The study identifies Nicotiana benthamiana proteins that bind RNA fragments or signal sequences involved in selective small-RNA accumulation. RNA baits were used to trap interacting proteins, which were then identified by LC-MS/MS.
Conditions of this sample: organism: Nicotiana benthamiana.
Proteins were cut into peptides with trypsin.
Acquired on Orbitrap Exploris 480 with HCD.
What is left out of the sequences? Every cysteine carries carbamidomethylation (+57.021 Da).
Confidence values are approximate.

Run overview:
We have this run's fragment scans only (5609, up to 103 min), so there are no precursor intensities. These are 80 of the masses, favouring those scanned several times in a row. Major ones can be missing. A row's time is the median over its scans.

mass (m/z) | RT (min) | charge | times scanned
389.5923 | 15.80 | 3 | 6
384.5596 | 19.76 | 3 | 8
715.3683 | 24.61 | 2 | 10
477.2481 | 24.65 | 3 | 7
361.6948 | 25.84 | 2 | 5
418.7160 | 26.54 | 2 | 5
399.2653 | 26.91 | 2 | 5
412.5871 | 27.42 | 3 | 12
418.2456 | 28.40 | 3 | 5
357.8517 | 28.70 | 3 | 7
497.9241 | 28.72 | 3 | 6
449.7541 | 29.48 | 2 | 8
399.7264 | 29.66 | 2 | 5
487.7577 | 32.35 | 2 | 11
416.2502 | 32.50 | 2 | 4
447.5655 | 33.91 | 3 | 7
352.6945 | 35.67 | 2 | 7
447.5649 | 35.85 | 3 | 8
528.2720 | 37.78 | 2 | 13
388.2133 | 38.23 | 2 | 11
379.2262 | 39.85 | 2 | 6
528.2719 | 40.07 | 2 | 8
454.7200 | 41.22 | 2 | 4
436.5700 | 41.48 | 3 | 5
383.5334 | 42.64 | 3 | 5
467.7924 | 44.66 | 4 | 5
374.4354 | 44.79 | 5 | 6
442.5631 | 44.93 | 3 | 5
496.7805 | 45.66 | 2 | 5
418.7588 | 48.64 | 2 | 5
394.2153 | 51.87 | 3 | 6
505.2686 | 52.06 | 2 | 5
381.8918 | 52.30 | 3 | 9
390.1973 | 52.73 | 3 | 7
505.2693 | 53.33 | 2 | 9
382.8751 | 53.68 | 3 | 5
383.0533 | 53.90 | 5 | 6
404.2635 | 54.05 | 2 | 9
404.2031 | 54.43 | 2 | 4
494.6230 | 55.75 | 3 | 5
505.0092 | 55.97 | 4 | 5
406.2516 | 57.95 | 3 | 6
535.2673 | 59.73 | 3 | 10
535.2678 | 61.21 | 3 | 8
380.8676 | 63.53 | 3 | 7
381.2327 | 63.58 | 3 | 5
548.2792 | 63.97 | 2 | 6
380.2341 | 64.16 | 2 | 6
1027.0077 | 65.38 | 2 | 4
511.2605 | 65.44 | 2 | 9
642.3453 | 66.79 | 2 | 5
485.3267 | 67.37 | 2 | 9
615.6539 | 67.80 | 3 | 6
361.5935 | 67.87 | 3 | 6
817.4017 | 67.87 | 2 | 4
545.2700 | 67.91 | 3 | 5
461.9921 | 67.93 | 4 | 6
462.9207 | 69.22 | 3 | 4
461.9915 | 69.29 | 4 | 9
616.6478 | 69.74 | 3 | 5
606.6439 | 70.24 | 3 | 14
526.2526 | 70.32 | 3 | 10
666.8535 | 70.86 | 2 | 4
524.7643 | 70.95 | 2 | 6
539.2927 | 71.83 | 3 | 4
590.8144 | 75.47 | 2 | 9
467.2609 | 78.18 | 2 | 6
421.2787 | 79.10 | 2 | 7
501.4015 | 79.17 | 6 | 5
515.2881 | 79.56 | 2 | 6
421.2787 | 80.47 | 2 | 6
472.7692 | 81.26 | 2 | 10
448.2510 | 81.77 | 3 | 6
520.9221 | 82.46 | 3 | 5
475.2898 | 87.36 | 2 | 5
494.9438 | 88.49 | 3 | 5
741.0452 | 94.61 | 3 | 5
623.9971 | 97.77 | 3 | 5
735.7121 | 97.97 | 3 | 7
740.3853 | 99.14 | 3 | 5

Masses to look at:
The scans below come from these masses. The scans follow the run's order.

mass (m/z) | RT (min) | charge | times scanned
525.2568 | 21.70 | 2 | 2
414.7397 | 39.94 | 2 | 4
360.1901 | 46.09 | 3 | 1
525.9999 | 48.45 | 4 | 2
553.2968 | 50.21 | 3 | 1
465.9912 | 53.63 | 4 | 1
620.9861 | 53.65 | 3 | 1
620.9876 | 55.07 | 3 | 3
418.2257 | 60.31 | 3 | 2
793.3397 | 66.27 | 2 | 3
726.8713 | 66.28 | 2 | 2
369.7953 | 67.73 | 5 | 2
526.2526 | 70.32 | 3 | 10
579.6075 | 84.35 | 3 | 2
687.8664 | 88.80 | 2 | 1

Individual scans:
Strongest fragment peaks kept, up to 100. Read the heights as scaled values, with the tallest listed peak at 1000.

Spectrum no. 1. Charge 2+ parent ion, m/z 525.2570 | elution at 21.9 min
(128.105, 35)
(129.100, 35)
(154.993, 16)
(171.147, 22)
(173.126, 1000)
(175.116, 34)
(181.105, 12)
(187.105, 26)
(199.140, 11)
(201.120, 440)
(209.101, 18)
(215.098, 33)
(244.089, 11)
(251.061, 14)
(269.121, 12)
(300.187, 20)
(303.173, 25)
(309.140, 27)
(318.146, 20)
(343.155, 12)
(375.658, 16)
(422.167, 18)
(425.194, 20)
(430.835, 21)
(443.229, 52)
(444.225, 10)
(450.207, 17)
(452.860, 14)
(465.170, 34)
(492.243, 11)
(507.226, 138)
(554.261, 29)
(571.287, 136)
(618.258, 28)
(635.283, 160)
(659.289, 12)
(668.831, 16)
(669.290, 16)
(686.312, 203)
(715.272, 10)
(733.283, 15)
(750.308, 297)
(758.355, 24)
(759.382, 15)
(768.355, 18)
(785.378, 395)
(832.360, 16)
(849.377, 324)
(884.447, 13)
Ranking:
* TVVDQGM[+15.9949]QR (high, 99%)
Explained peaks: 175.116 is y1, 303.173 is y2, 450.207 is y3, 507.226 is y4, 635.283 is y5, 318.146 is y5++, 750.308 is y6, 375.658 is y6++, 849.377 is y7, 425.194 is y7++, 201.120 is b2, 300.187 is b3, 443.229 is y4-CH4SO, 571.287 is y5-CH4SO, 618.258 is y5-NH3, 686.312 is y6-CH4SO, 733.283 is y6-NH3, 785.378 is y7-CH4SO, 884.447 is y8-CH4SO, 173.126 is a2, 171.147 is internal VV-CO, 187.105 is internal VD-CO, 199.140 is internal VV, 215.098 is internal VD, 244.089 is internal DQ, 343.155 is internal VDQ

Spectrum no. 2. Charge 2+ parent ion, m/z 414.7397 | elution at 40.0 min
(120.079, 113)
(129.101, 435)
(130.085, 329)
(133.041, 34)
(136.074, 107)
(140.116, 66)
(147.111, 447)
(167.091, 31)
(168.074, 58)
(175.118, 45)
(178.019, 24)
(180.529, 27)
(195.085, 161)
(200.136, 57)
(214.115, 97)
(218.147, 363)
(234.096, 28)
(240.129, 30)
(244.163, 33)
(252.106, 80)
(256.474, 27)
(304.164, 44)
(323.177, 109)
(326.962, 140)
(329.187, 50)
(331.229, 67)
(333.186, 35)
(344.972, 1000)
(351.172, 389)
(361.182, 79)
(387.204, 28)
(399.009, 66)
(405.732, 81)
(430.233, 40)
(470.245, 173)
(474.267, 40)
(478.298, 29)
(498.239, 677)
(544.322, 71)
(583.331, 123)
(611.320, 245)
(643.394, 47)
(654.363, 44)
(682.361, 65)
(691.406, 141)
Ranking:
* HGGVFIAK (high, 99%)
Explained peaks: 147.111 is y1, 218.147 is y2, 331.229 is y3, 478.298 is y4, 691.406 is y7, 195.085 is b2, 252.106 is b3, 351.172 is b4, 498.239 is b5, 611.320 is b6, 682.361 is b7, 129.101 is y1-H2O, 130.085 is y1-NH3, 200.136 is y2-H2O, 234.096 is b3-H2O, 167.091 is a2, 323.177 is a4, 470.245 is a5, 583.331 is a6, 654.363 is a7, 405.732 is precursor-H2O++, 214.115 is internal GGV, 304.164 is internal GVF, 361.182 is internal GGVF, 120.079 is imm F

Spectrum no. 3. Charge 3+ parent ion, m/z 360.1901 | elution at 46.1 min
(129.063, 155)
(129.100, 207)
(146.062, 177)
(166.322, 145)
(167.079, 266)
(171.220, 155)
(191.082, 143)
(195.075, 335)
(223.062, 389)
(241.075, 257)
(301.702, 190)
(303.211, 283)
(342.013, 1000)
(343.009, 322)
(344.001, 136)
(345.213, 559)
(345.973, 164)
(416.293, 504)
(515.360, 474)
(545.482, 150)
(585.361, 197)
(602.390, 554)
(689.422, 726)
Ranking:
* EEMSSVLRK (high, 99%)
Explained peaks: 303.211 is y2, 416.293 is y3, 515.360 is y4, 602.390 is y5, 301.702 is y5++, 689.422 is y6, 345.213 is y6++, 129.100 is y1-H2O, 585.361 is y5-NH3, 241.075 is b2-H2O

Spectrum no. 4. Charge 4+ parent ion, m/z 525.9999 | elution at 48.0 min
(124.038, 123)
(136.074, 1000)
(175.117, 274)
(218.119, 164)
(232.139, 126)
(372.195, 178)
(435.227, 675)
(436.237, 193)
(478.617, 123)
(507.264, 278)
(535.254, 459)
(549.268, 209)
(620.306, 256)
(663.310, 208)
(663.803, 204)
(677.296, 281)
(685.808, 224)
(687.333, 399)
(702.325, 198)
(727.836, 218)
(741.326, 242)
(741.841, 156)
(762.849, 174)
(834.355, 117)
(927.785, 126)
Ranking:
* RGASYYNCRPGAQANPYR (fairly high, 90%)
Explained peaks: 175.117 is y1, 435.227 is y3, 218.119 is y3++, 549.268 is y4, 620.306 is y5, 702.325 is y12++, 372.195 is b4, 535.254 is b5, 677.296 is b12++, 741.326 is b13++, 507.264 is a5, 136.074 is imm Y

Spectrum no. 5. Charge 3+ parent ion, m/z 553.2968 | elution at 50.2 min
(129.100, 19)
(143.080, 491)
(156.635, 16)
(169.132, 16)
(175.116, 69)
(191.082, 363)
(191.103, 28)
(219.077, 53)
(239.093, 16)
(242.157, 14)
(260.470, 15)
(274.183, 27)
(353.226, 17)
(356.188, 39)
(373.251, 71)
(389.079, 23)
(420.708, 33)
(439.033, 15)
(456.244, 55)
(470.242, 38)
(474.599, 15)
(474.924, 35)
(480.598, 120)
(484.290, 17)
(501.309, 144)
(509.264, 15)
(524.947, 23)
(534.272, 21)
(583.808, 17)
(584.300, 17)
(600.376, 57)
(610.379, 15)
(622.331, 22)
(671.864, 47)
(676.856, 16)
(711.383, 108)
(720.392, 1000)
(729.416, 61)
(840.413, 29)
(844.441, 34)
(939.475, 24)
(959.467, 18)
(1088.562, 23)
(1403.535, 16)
Ranking:
* SMPVRKDDEVQVVR (high, 99%)
Explained peaks: 175.116 is y1, 274.183 is y2, 373.251 is y3, 501.309 is y4, 600.376 is y5, 729.416 is y6, 844.441 is y7, 959.467 is y8, 622.331 is y10++, 671.864 is y11++, 720.392 is y12++, 480.598 is y12+++, 219.077 is b2, 711.383 is y12-H2O++, 191.082 is a2, 353.226 is internal PVR

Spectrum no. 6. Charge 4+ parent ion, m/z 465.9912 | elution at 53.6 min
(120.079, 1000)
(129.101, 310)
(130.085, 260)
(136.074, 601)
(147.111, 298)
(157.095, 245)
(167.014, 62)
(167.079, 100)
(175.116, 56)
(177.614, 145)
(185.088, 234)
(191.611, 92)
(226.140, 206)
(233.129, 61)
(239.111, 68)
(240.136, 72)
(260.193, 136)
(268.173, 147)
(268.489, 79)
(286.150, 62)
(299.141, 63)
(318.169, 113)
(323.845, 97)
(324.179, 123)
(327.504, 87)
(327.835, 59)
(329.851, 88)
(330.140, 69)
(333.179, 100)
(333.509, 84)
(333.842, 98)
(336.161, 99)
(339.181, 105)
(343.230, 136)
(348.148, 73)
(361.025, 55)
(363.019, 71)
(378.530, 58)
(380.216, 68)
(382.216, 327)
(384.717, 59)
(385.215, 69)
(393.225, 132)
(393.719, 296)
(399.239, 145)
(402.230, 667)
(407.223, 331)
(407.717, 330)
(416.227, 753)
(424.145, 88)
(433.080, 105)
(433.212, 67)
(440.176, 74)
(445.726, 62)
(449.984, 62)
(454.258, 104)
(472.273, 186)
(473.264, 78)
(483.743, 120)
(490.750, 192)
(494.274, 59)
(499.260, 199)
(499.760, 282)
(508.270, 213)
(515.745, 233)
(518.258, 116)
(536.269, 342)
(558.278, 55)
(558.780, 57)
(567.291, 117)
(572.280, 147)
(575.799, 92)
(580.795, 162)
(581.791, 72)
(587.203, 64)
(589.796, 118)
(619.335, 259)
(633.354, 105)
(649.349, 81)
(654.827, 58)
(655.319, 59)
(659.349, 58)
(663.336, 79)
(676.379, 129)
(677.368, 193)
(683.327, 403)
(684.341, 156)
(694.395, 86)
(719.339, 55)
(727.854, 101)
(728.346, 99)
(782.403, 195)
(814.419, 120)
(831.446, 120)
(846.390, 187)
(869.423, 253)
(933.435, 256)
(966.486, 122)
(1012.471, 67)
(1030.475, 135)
Ranking:
* KRNPPTHPSYFEM[+15.9949]IK (high, 99%)
Explained peaks: 147.111 is y1, 260.193 is y2, 536.269 is y4, 846.390 is y6, 933.435 is y7, 1030.475 is y8, 515.745 is y8++, 683.327 is y11++, 399.239 is b3, 694.395 is b6, 831.446 is b7, 416.227 is b7++, 508.270 is b9++, 339.181 is b9+++, 589.796 is b10++, 663.336 is b11++, 727.854 is b12++, 572.280 is b14+++, 129.101 is y1-H2O, 130.085 is y1-NH3, 343.230 is y3-CH4SO, 472.273 is y4-CH4SO, 518.258 is y4-H2O, 619.335 is y5-CH4SO, 782.403 is y6-CH4SO, 966.486 is y8-CH4SO, 1012.471 is y8-H2O, 483.743 is y8-CH4SO++, 268.173 is b2-NH3, 382.216 is b3-NH3, 191.611 is b3-NH3++, 240.136 is b4-NH3++, 676.379 is b6-H2O, 677.368 is b6-NH3, 814.419 is b7-NH3, 407.223 is b7-H2O++, 407.717 is b7-NH3++, 499.260 is b9-H2O++, 499.760 is b9-NH3++, 580.795 is b10-H2O++, 654.827 is b11-NH3++, 719.339 is b12-NH3++, 449.984 is precursor-CH4SO++++, 157.095 is internal PS-CO, 167.079 is internal PS-H2O, 185.088 is internal PS, 239.111 is internal TH, 336.161 is internal PTH, 433.212 is internal PPTH, 440.176 is internal YFE, 120.079 is imm F, 136.074 is imm Y

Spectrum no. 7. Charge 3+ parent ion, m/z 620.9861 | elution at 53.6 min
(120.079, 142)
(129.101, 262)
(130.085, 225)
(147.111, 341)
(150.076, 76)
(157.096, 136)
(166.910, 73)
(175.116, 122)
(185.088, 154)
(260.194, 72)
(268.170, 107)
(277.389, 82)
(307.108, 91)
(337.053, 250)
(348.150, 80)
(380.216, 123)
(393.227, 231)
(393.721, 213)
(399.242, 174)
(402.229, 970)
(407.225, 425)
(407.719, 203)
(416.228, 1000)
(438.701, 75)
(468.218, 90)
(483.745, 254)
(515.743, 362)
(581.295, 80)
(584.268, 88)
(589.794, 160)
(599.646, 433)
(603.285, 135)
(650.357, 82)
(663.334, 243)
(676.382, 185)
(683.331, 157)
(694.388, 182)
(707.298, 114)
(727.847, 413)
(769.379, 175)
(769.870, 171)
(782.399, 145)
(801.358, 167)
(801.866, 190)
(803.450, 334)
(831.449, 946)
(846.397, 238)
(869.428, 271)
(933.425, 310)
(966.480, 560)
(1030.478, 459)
The same neutral mass as scan 6, at another charge and at about the same time. Recurring here: scan 6's b11++, b12++, y1, y2, y6, y7, y8 and y8++.
Ranking:
* KRNPPTHPSYFEM[+15.9949]IK (high, 99%)
Explained peaks: 147.111 is y1, 260.194 is y2, 407.225 is y3, 683.331 is y5, 846.397 is y6, 933.425 is y7, 1030.478 is y8, 515.743 is y8++, 584.268 is y9++, 399.242 is b3, 694.388 is b6, 831.449 is b7, 416.228 is b7++, 589.794 is b10++, 663.334 is b11++, 727.847 is b12++, 129.101 is y1-H2O, 130.085 is y1-NH3, 782.399 is y6-CH4SO, 869.428 is y7-CH4SO, 966.480 is y8-CH4SO, 483.745 is y8-CH4SO++, 268.170 is b2-NH3, 676.382 is b6-H2O, 407.719 is b7-NH3++, 803.450 is a7, 599.646 is precursor-CH4SO+++, 157.096 is internal PS-CO, 185.088 is internal PS, 348.150 is internal PSY, 120.079 is imm F

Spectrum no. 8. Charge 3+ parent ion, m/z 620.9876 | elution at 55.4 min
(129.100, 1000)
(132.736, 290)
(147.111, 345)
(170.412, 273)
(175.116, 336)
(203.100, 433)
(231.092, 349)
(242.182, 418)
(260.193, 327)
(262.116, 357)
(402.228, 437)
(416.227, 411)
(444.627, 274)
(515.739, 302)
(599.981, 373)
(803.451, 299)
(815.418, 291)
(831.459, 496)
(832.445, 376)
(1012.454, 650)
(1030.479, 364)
Ranking: unidentified

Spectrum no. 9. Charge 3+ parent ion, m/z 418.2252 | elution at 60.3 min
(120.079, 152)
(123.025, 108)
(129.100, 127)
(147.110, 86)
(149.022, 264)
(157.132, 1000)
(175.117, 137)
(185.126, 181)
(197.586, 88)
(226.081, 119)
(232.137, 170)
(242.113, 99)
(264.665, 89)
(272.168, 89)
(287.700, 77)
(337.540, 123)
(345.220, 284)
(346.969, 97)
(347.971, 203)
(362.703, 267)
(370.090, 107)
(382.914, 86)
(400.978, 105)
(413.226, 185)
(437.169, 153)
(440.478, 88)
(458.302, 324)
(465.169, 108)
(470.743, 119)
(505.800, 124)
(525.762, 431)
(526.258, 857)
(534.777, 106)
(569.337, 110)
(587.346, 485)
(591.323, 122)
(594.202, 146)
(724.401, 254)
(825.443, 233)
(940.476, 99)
Ranking:
* ALQDTHEILGR (high, 99%)
Explained peaks: 175.117 is y1, 232.137 is y2, 345.220 is y3, 458.302 is y4, 587.346 is y5, 724.401 is y6, 362.703 is y6++, 825.443 is y7, 413.226 is y7++, 940.476 is y8, 470.743 is y8++, 534.777 is y9++, 185.126 is b2, 569.337 is y5-H2O, 525.762 is y9-H2O++, 526.258 is y9-NH3++, 157.132 is a2

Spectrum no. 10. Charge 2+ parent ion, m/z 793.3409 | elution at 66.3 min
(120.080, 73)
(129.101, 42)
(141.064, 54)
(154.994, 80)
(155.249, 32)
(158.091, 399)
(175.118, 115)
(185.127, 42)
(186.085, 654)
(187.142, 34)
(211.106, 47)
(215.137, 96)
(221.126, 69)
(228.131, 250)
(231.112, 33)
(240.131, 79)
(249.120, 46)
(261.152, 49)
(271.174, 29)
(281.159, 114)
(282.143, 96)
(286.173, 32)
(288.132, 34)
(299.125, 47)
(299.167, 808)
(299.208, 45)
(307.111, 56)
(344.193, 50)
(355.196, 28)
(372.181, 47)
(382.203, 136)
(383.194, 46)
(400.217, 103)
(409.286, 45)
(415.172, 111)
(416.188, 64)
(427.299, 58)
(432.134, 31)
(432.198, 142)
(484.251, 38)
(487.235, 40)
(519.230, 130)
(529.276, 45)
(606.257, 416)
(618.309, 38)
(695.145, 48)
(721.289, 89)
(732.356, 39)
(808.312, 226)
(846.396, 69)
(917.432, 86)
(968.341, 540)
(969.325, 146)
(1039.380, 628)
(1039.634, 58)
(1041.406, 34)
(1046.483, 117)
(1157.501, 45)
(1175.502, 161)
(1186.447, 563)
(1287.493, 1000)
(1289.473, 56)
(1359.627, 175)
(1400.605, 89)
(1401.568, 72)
Ranking:
* NAITFACSDSSPCR (high, 99%)
Explained peaks: 175.118 is y1, 432.198 is y3, 519.230 is y4, 606.257 is y5, 721.289 is y6, 808.312 is y7, 968.341 is y8, 1039.380 is y9, 1186.447 is y10, 1287.493 is y11, 186.085 is b2, 299.167 is b3, 400.217 is b4, 618.309 is b6, 415.172 is y3-NH3, 281.159 is b3-H2O, 282.143 is b3-NH3, 382.203 is b4-H2O, 383.194 is b4-NH3, 529.276 is b5-H2O, 158.091 is a2, 271.174 is a3, 185.127 is internal AI, 187.142 is internal IT-CO, 215.137 is internal IT, 221.126 is internal TF-CO, 249.120 is internal TF, 286.173 is internal AIT, 120.080 is imm F

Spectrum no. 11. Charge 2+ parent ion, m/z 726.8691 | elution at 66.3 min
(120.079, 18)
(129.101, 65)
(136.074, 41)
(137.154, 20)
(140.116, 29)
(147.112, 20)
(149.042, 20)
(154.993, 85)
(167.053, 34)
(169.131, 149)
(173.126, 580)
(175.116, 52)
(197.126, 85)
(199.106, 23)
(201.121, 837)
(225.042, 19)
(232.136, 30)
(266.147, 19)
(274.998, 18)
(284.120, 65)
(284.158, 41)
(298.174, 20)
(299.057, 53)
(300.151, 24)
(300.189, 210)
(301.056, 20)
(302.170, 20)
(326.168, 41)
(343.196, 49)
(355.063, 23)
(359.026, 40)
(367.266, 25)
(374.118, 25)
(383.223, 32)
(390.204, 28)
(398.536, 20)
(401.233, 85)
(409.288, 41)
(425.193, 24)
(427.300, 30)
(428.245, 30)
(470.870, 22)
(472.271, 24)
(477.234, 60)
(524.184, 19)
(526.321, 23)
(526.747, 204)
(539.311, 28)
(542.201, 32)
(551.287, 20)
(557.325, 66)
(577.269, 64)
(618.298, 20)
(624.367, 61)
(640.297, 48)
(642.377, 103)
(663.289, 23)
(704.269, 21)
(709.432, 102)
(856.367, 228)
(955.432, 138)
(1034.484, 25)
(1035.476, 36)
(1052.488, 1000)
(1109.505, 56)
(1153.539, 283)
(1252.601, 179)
Ranking:
* TVVTPVESYSSAGR (high, 99%)
Explained peaks: 175.116 is y1, 232.136 is y2, 390.204 is y4, 477.234 is y5, 640.297 is y6, 856.367 is y8, 955.432 is y9, 1052.488 is y10, 526.747 is y10++, 1153.539 is y11, 577.269 is y11++, 1252.601 is y12, 201.121 is b2, 300.189 is b3, 401.233 is b4, 1034.484 is y10-H2O, 618.298 is y12-NH3++, 383.223 is b4-H2O, 173.126 is a2, 169.131 is internal PV-CO, 197.126 is internal PV, 199.106 is internal TP, 298.174 is internal VTP, 326.168 is internal PVE, 663.289 is internal PVESYS, 136.074 is imm Y

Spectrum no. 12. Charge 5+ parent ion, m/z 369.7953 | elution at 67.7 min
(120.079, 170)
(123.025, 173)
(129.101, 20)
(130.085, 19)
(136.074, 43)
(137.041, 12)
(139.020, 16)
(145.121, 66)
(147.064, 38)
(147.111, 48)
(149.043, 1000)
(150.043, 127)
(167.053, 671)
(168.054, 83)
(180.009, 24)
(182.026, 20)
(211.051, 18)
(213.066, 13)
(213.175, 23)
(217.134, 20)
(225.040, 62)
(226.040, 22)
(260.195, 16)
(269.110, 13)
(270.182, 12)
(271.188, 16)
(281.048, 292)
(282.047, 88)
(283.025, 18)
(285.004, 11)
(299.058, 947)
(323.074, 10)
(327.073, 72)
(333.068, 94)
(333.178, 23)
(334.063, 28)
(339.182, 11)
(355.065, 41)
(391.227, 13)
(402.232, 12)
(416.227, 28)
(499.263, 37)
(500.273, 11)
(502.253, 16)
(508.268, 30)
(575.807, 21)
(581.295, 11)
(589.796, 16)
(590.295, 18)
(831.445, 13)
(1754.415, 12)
Relative to scan 6, the neutral mass is about 16.00 Da lighter. Recurring here: scan 6's b7, b7++, b9++, b9+++, b10++, y1 and y2.
Ranking:
* KRNPPTHPSYFEMIK (fairly high, 90%)
Explained peaks: 147.111 is y1, 260.195 is y2, 391.227 is y3, 831.445 is b7, 416.227 is b7++, 508.268 is b9++, 339.182 is b9+++, 589.796 is b10++, 129.101 is y1-H2O, 130.085 is y1-NH3, 499.263 is b9-H2O++, 120.079 is imm F, 136.074 is imm Y, 590.295 is b10++ 13C

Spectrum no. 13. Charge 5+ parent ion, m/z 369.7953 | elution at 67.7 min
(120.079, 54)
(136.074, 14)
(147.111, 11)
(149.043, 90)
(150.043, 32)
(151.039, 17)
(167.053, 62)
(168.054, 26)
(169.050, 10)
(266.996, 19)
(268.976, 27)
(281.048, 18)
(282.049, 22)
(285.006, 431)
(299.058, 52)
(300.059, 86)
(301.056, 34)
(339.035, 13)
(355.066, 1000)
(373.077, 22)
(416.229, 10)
Ranking:
* KRNPPTHPSYFEMIK (low, 60%)
Explained peaks: 147.111 is y1, 416.229 is b7++, 120.079 is imm F, 136.074 is imm Y

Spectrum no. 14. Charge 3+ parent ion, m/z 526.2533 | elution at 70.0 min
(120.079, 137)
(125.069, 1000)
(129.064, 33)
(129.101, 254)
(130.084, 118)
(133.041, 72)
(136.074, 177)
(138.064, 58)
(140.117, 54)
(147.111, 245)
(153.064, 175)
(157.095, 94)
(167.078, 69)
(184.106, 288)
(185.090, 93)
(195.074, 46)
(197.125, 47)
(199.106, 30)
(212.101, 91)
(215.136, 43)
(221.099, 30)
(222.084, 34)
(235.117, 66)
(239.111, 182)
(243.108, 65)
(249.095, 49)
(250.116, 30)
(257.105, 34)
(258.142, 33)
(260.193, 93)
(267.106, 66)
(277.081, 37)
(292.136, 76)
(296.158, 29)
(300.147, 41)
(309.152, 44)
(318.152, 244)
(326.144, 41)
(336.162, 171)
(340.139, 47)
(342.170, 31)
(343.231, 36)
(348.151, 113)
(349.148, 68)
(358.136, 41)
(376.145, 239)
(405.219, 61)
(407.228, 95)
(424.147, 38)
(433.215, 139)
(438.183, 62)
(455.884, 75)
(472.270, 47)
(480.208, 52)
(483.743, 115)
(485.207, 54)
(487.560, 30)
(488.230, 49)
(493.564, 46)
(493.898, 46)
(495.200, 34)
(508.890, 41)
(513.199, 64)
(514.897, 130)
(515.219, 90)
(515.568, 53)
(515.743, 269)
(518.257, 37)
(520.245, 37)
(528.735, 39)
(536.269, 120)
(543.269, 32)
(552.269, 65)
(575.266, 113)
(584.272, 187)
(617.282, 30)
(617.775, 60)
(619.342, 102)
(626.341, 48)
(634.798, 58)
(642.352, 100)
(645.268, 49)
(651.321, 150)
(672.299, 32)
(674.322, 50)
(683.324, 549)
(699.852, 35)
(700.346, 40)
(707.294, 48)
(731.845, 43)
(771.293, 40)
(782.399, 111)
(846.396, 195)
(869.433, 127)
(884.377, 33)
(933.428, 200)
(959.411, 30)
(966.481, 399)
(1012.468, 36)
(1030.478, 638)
Compared with scan 6, this peptide measures about 284.20 Da lighter. Recurring here: that scan's y1, y2, y4, y6, y7, y8, y8++ and y11++.
Ranking:
* NPPTHPSYFEM[+15.9949]IK (high, 99%)
Explained peaks: 147.111 is y1, 260.193 is y2, 407.228 is y3, 536.269 is y4, 342.170 is y5++, 846.396 is y6, 933.428 is y7, 1030.478 is y8, 515.743 is y8++, 584.272 is y9++, 634.798 is y10++, 683.324 is y11++, 455.884 is y11+++, 731.845 is y12++, 488.230 is y12+++, 212.101 is b2, 309.152 is b3, 129.101 is y1-H2O, 130.084 is y1-NH3, 343.231 is y3-CH4SO, 472.270 is y4-CH4SO, 518.257 is y4-H2O, 619.342 is y5-CH4SO, 782.399 is y6-CH4SO, 869.433 is y7-CH4SO, 966.481 is y8-CH4SO, 1012.468 is y8-H2O, 483.743 is y8-CH4SO++, 552.269 is y9-CH4SO++, 575.266 is y9-H2O++, 651.321 is y11-CH4SO++, 674.322 is y11-H2O++, 699.852 is y12-CH4SO++, 195.074 is b2-NH3, 184.106 is a2, 520.245 is precursor-H2O+++, 296.158 is internal PPT, 318.152 is internal PTH-H2O, 336.162 is internal PTH, 348.151 is internal PSY, 424.147 is internal FEM[+15.9949], 433.215 is internal PPTH, 485.207 is internal HPSY, 771.293 is internal PSYFEM[+15.9949], 120.079 is imm F, 136.074 is imm Y

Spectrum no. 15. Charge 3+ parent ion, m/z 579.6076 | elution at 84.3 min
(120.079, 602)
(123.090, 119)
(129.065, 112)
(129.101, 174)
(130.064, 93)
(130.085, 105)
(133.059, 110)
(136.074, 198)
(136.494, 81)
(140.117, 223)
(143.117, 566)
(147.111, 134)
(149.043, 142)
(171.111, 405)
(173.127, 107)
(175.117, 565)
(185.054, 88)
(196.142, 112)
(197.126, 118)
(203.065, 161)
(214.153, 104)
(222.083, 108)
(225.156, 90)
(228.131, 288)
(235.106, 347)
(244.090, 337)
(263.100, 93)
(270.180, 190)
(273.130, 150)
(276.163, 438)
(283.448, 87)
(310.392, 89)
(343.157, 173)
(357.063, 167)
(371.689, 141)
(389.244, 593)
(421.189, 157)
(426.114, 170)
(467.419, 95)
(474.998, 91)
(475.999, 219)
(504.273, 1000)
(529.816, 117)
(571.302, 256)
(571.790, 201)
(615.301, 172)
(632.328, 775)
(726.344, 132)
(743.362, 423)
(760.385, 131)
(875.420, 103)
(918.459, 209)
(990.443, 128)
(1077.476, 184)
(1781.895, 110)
Ranking:
* GLVQDFSDDQQDITR (high, 99%)
Explained peaks: 175.117 is y1, 276.163 is y2, 389.244 is y3, 504.273 is y4, 632.328 is y5, 760.385 is y6, 875.420 is y7, 990.443 is y8, 1077.476 is y9, 171.111 is b2, 270.180 is b3, 615.301 is y5-NH3, 743.362 is y6-NH3, 371.689 is y6-H2O++, 143.117 is a2, 185.054 is internal SD-H2O, 203.065 is internal SD, 228.131 is internal VQ, 235.106 is internal FS, 244.090 is internal QD, 263.100 is internal DF, 343.157 is internal VQD, 120.079 is imm F

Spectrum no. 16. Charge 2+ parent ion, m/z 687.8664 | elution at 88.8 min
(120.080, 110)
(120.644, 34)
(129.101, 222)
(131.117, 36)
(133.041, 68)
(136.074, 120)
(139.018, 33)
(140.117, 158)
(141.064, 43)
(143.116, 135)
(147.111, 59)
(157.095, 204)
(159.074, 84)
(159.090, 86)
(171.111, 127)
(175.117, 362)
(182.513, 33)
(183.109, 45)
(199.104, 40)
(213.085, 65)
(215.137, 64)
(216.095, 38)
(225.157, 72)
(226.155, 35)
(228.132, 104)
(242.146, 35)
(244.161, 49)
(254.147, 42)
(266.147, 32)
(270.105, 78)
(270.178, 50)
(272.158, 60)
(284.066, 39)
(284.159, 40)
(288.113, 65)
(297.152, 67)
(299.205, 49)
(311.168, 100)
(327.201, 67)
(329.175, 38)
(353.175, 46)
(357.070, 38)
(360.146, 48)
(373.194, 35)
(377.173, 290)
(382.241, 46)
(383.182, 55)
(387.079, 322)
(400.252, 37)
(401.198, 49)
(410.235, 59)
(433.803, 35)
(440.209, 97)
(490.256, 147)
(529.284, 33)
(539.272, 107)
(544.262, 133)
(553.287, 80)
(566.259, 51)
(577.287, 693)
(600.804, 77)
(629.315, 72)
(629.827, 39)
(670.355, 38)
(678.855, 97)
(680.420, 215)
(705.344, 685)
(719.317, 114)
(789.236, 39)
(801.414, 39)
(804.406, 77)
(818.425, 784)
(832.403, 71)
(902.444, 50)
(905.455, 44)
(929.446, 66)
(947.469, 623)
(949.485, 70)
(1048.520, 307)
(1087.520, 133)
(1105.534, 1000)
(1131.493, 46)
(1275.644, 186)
Ranking:
* VGLGTELQSLSDR (high, 99%)
Explained peaks: 175.117 is y1, 377.173 is y3, 490.256 is y4, 577.287 is y5, 705.344 is y6, 353.175 is y6++, 818.425 is y7, 947.469 is y8, 1048.520 is y9, 1105.534 is y10, 1275.644 is y12, 157.095 is b2, 270.178 is b3, 327.201 is b4, 360.146 is y3-NH3, 1087.520 is y10-H2O, 544.262 is y10-H2O++, 600.804 is y11-H2O++, 629.315 is y12-H2O++, 410.235 is b5-H2O, 539.272 is b6-H2O, 129.101 is a2, 299.205 is a4, 678.855 is precursor-H2O++, 141.064 is internal GT-H2O, 143.116 is internal GL-CO, 159.074 is internal GT, 171.111 is internal GL, 216.095 is internal QS, 228.132 is internal GLG, 242.146 is internal LQ, 254.147 is internal LGT-H2O, 270.105 is internal GTE-H2O, 272.158 is internal LGT, 288.113 is internal GTE, 401.198 is internal LGTE

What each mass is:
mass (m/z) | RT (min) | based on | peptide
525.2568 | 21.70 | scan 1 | TVVDQGM[+15.9949]QR
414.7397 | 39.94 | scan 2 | HGGVFIAK
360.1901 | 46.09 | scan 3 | EEMSSVLRK
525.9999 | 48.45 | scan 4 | RGASYYNCRPGAQANPYR
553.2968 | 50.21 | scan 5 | SMPVRKDDEVQVVR
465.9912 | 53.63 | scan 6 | KRNPPTHPSYFEM[+15.9949]IK
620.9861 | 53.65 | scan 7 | KRNPPTHPSYFEM[+15.9949]IK
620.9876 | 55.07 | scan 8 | no label
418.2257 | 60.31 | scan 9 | ALQDTHEILGR
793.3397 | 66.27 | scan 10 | NAITFACSDSSPCR
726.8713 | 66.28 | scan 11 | TVVTPVESYSSAGR
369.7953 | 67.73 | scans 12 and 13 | KRNPPTHPSYFEMIK
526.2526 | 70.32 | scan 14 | NPPTHPSYFEM[+15.9949]IK
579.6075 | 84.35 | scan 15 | GLVQDFSDDQQDITR
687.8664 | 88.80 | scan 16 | VGLGTELQSLSDR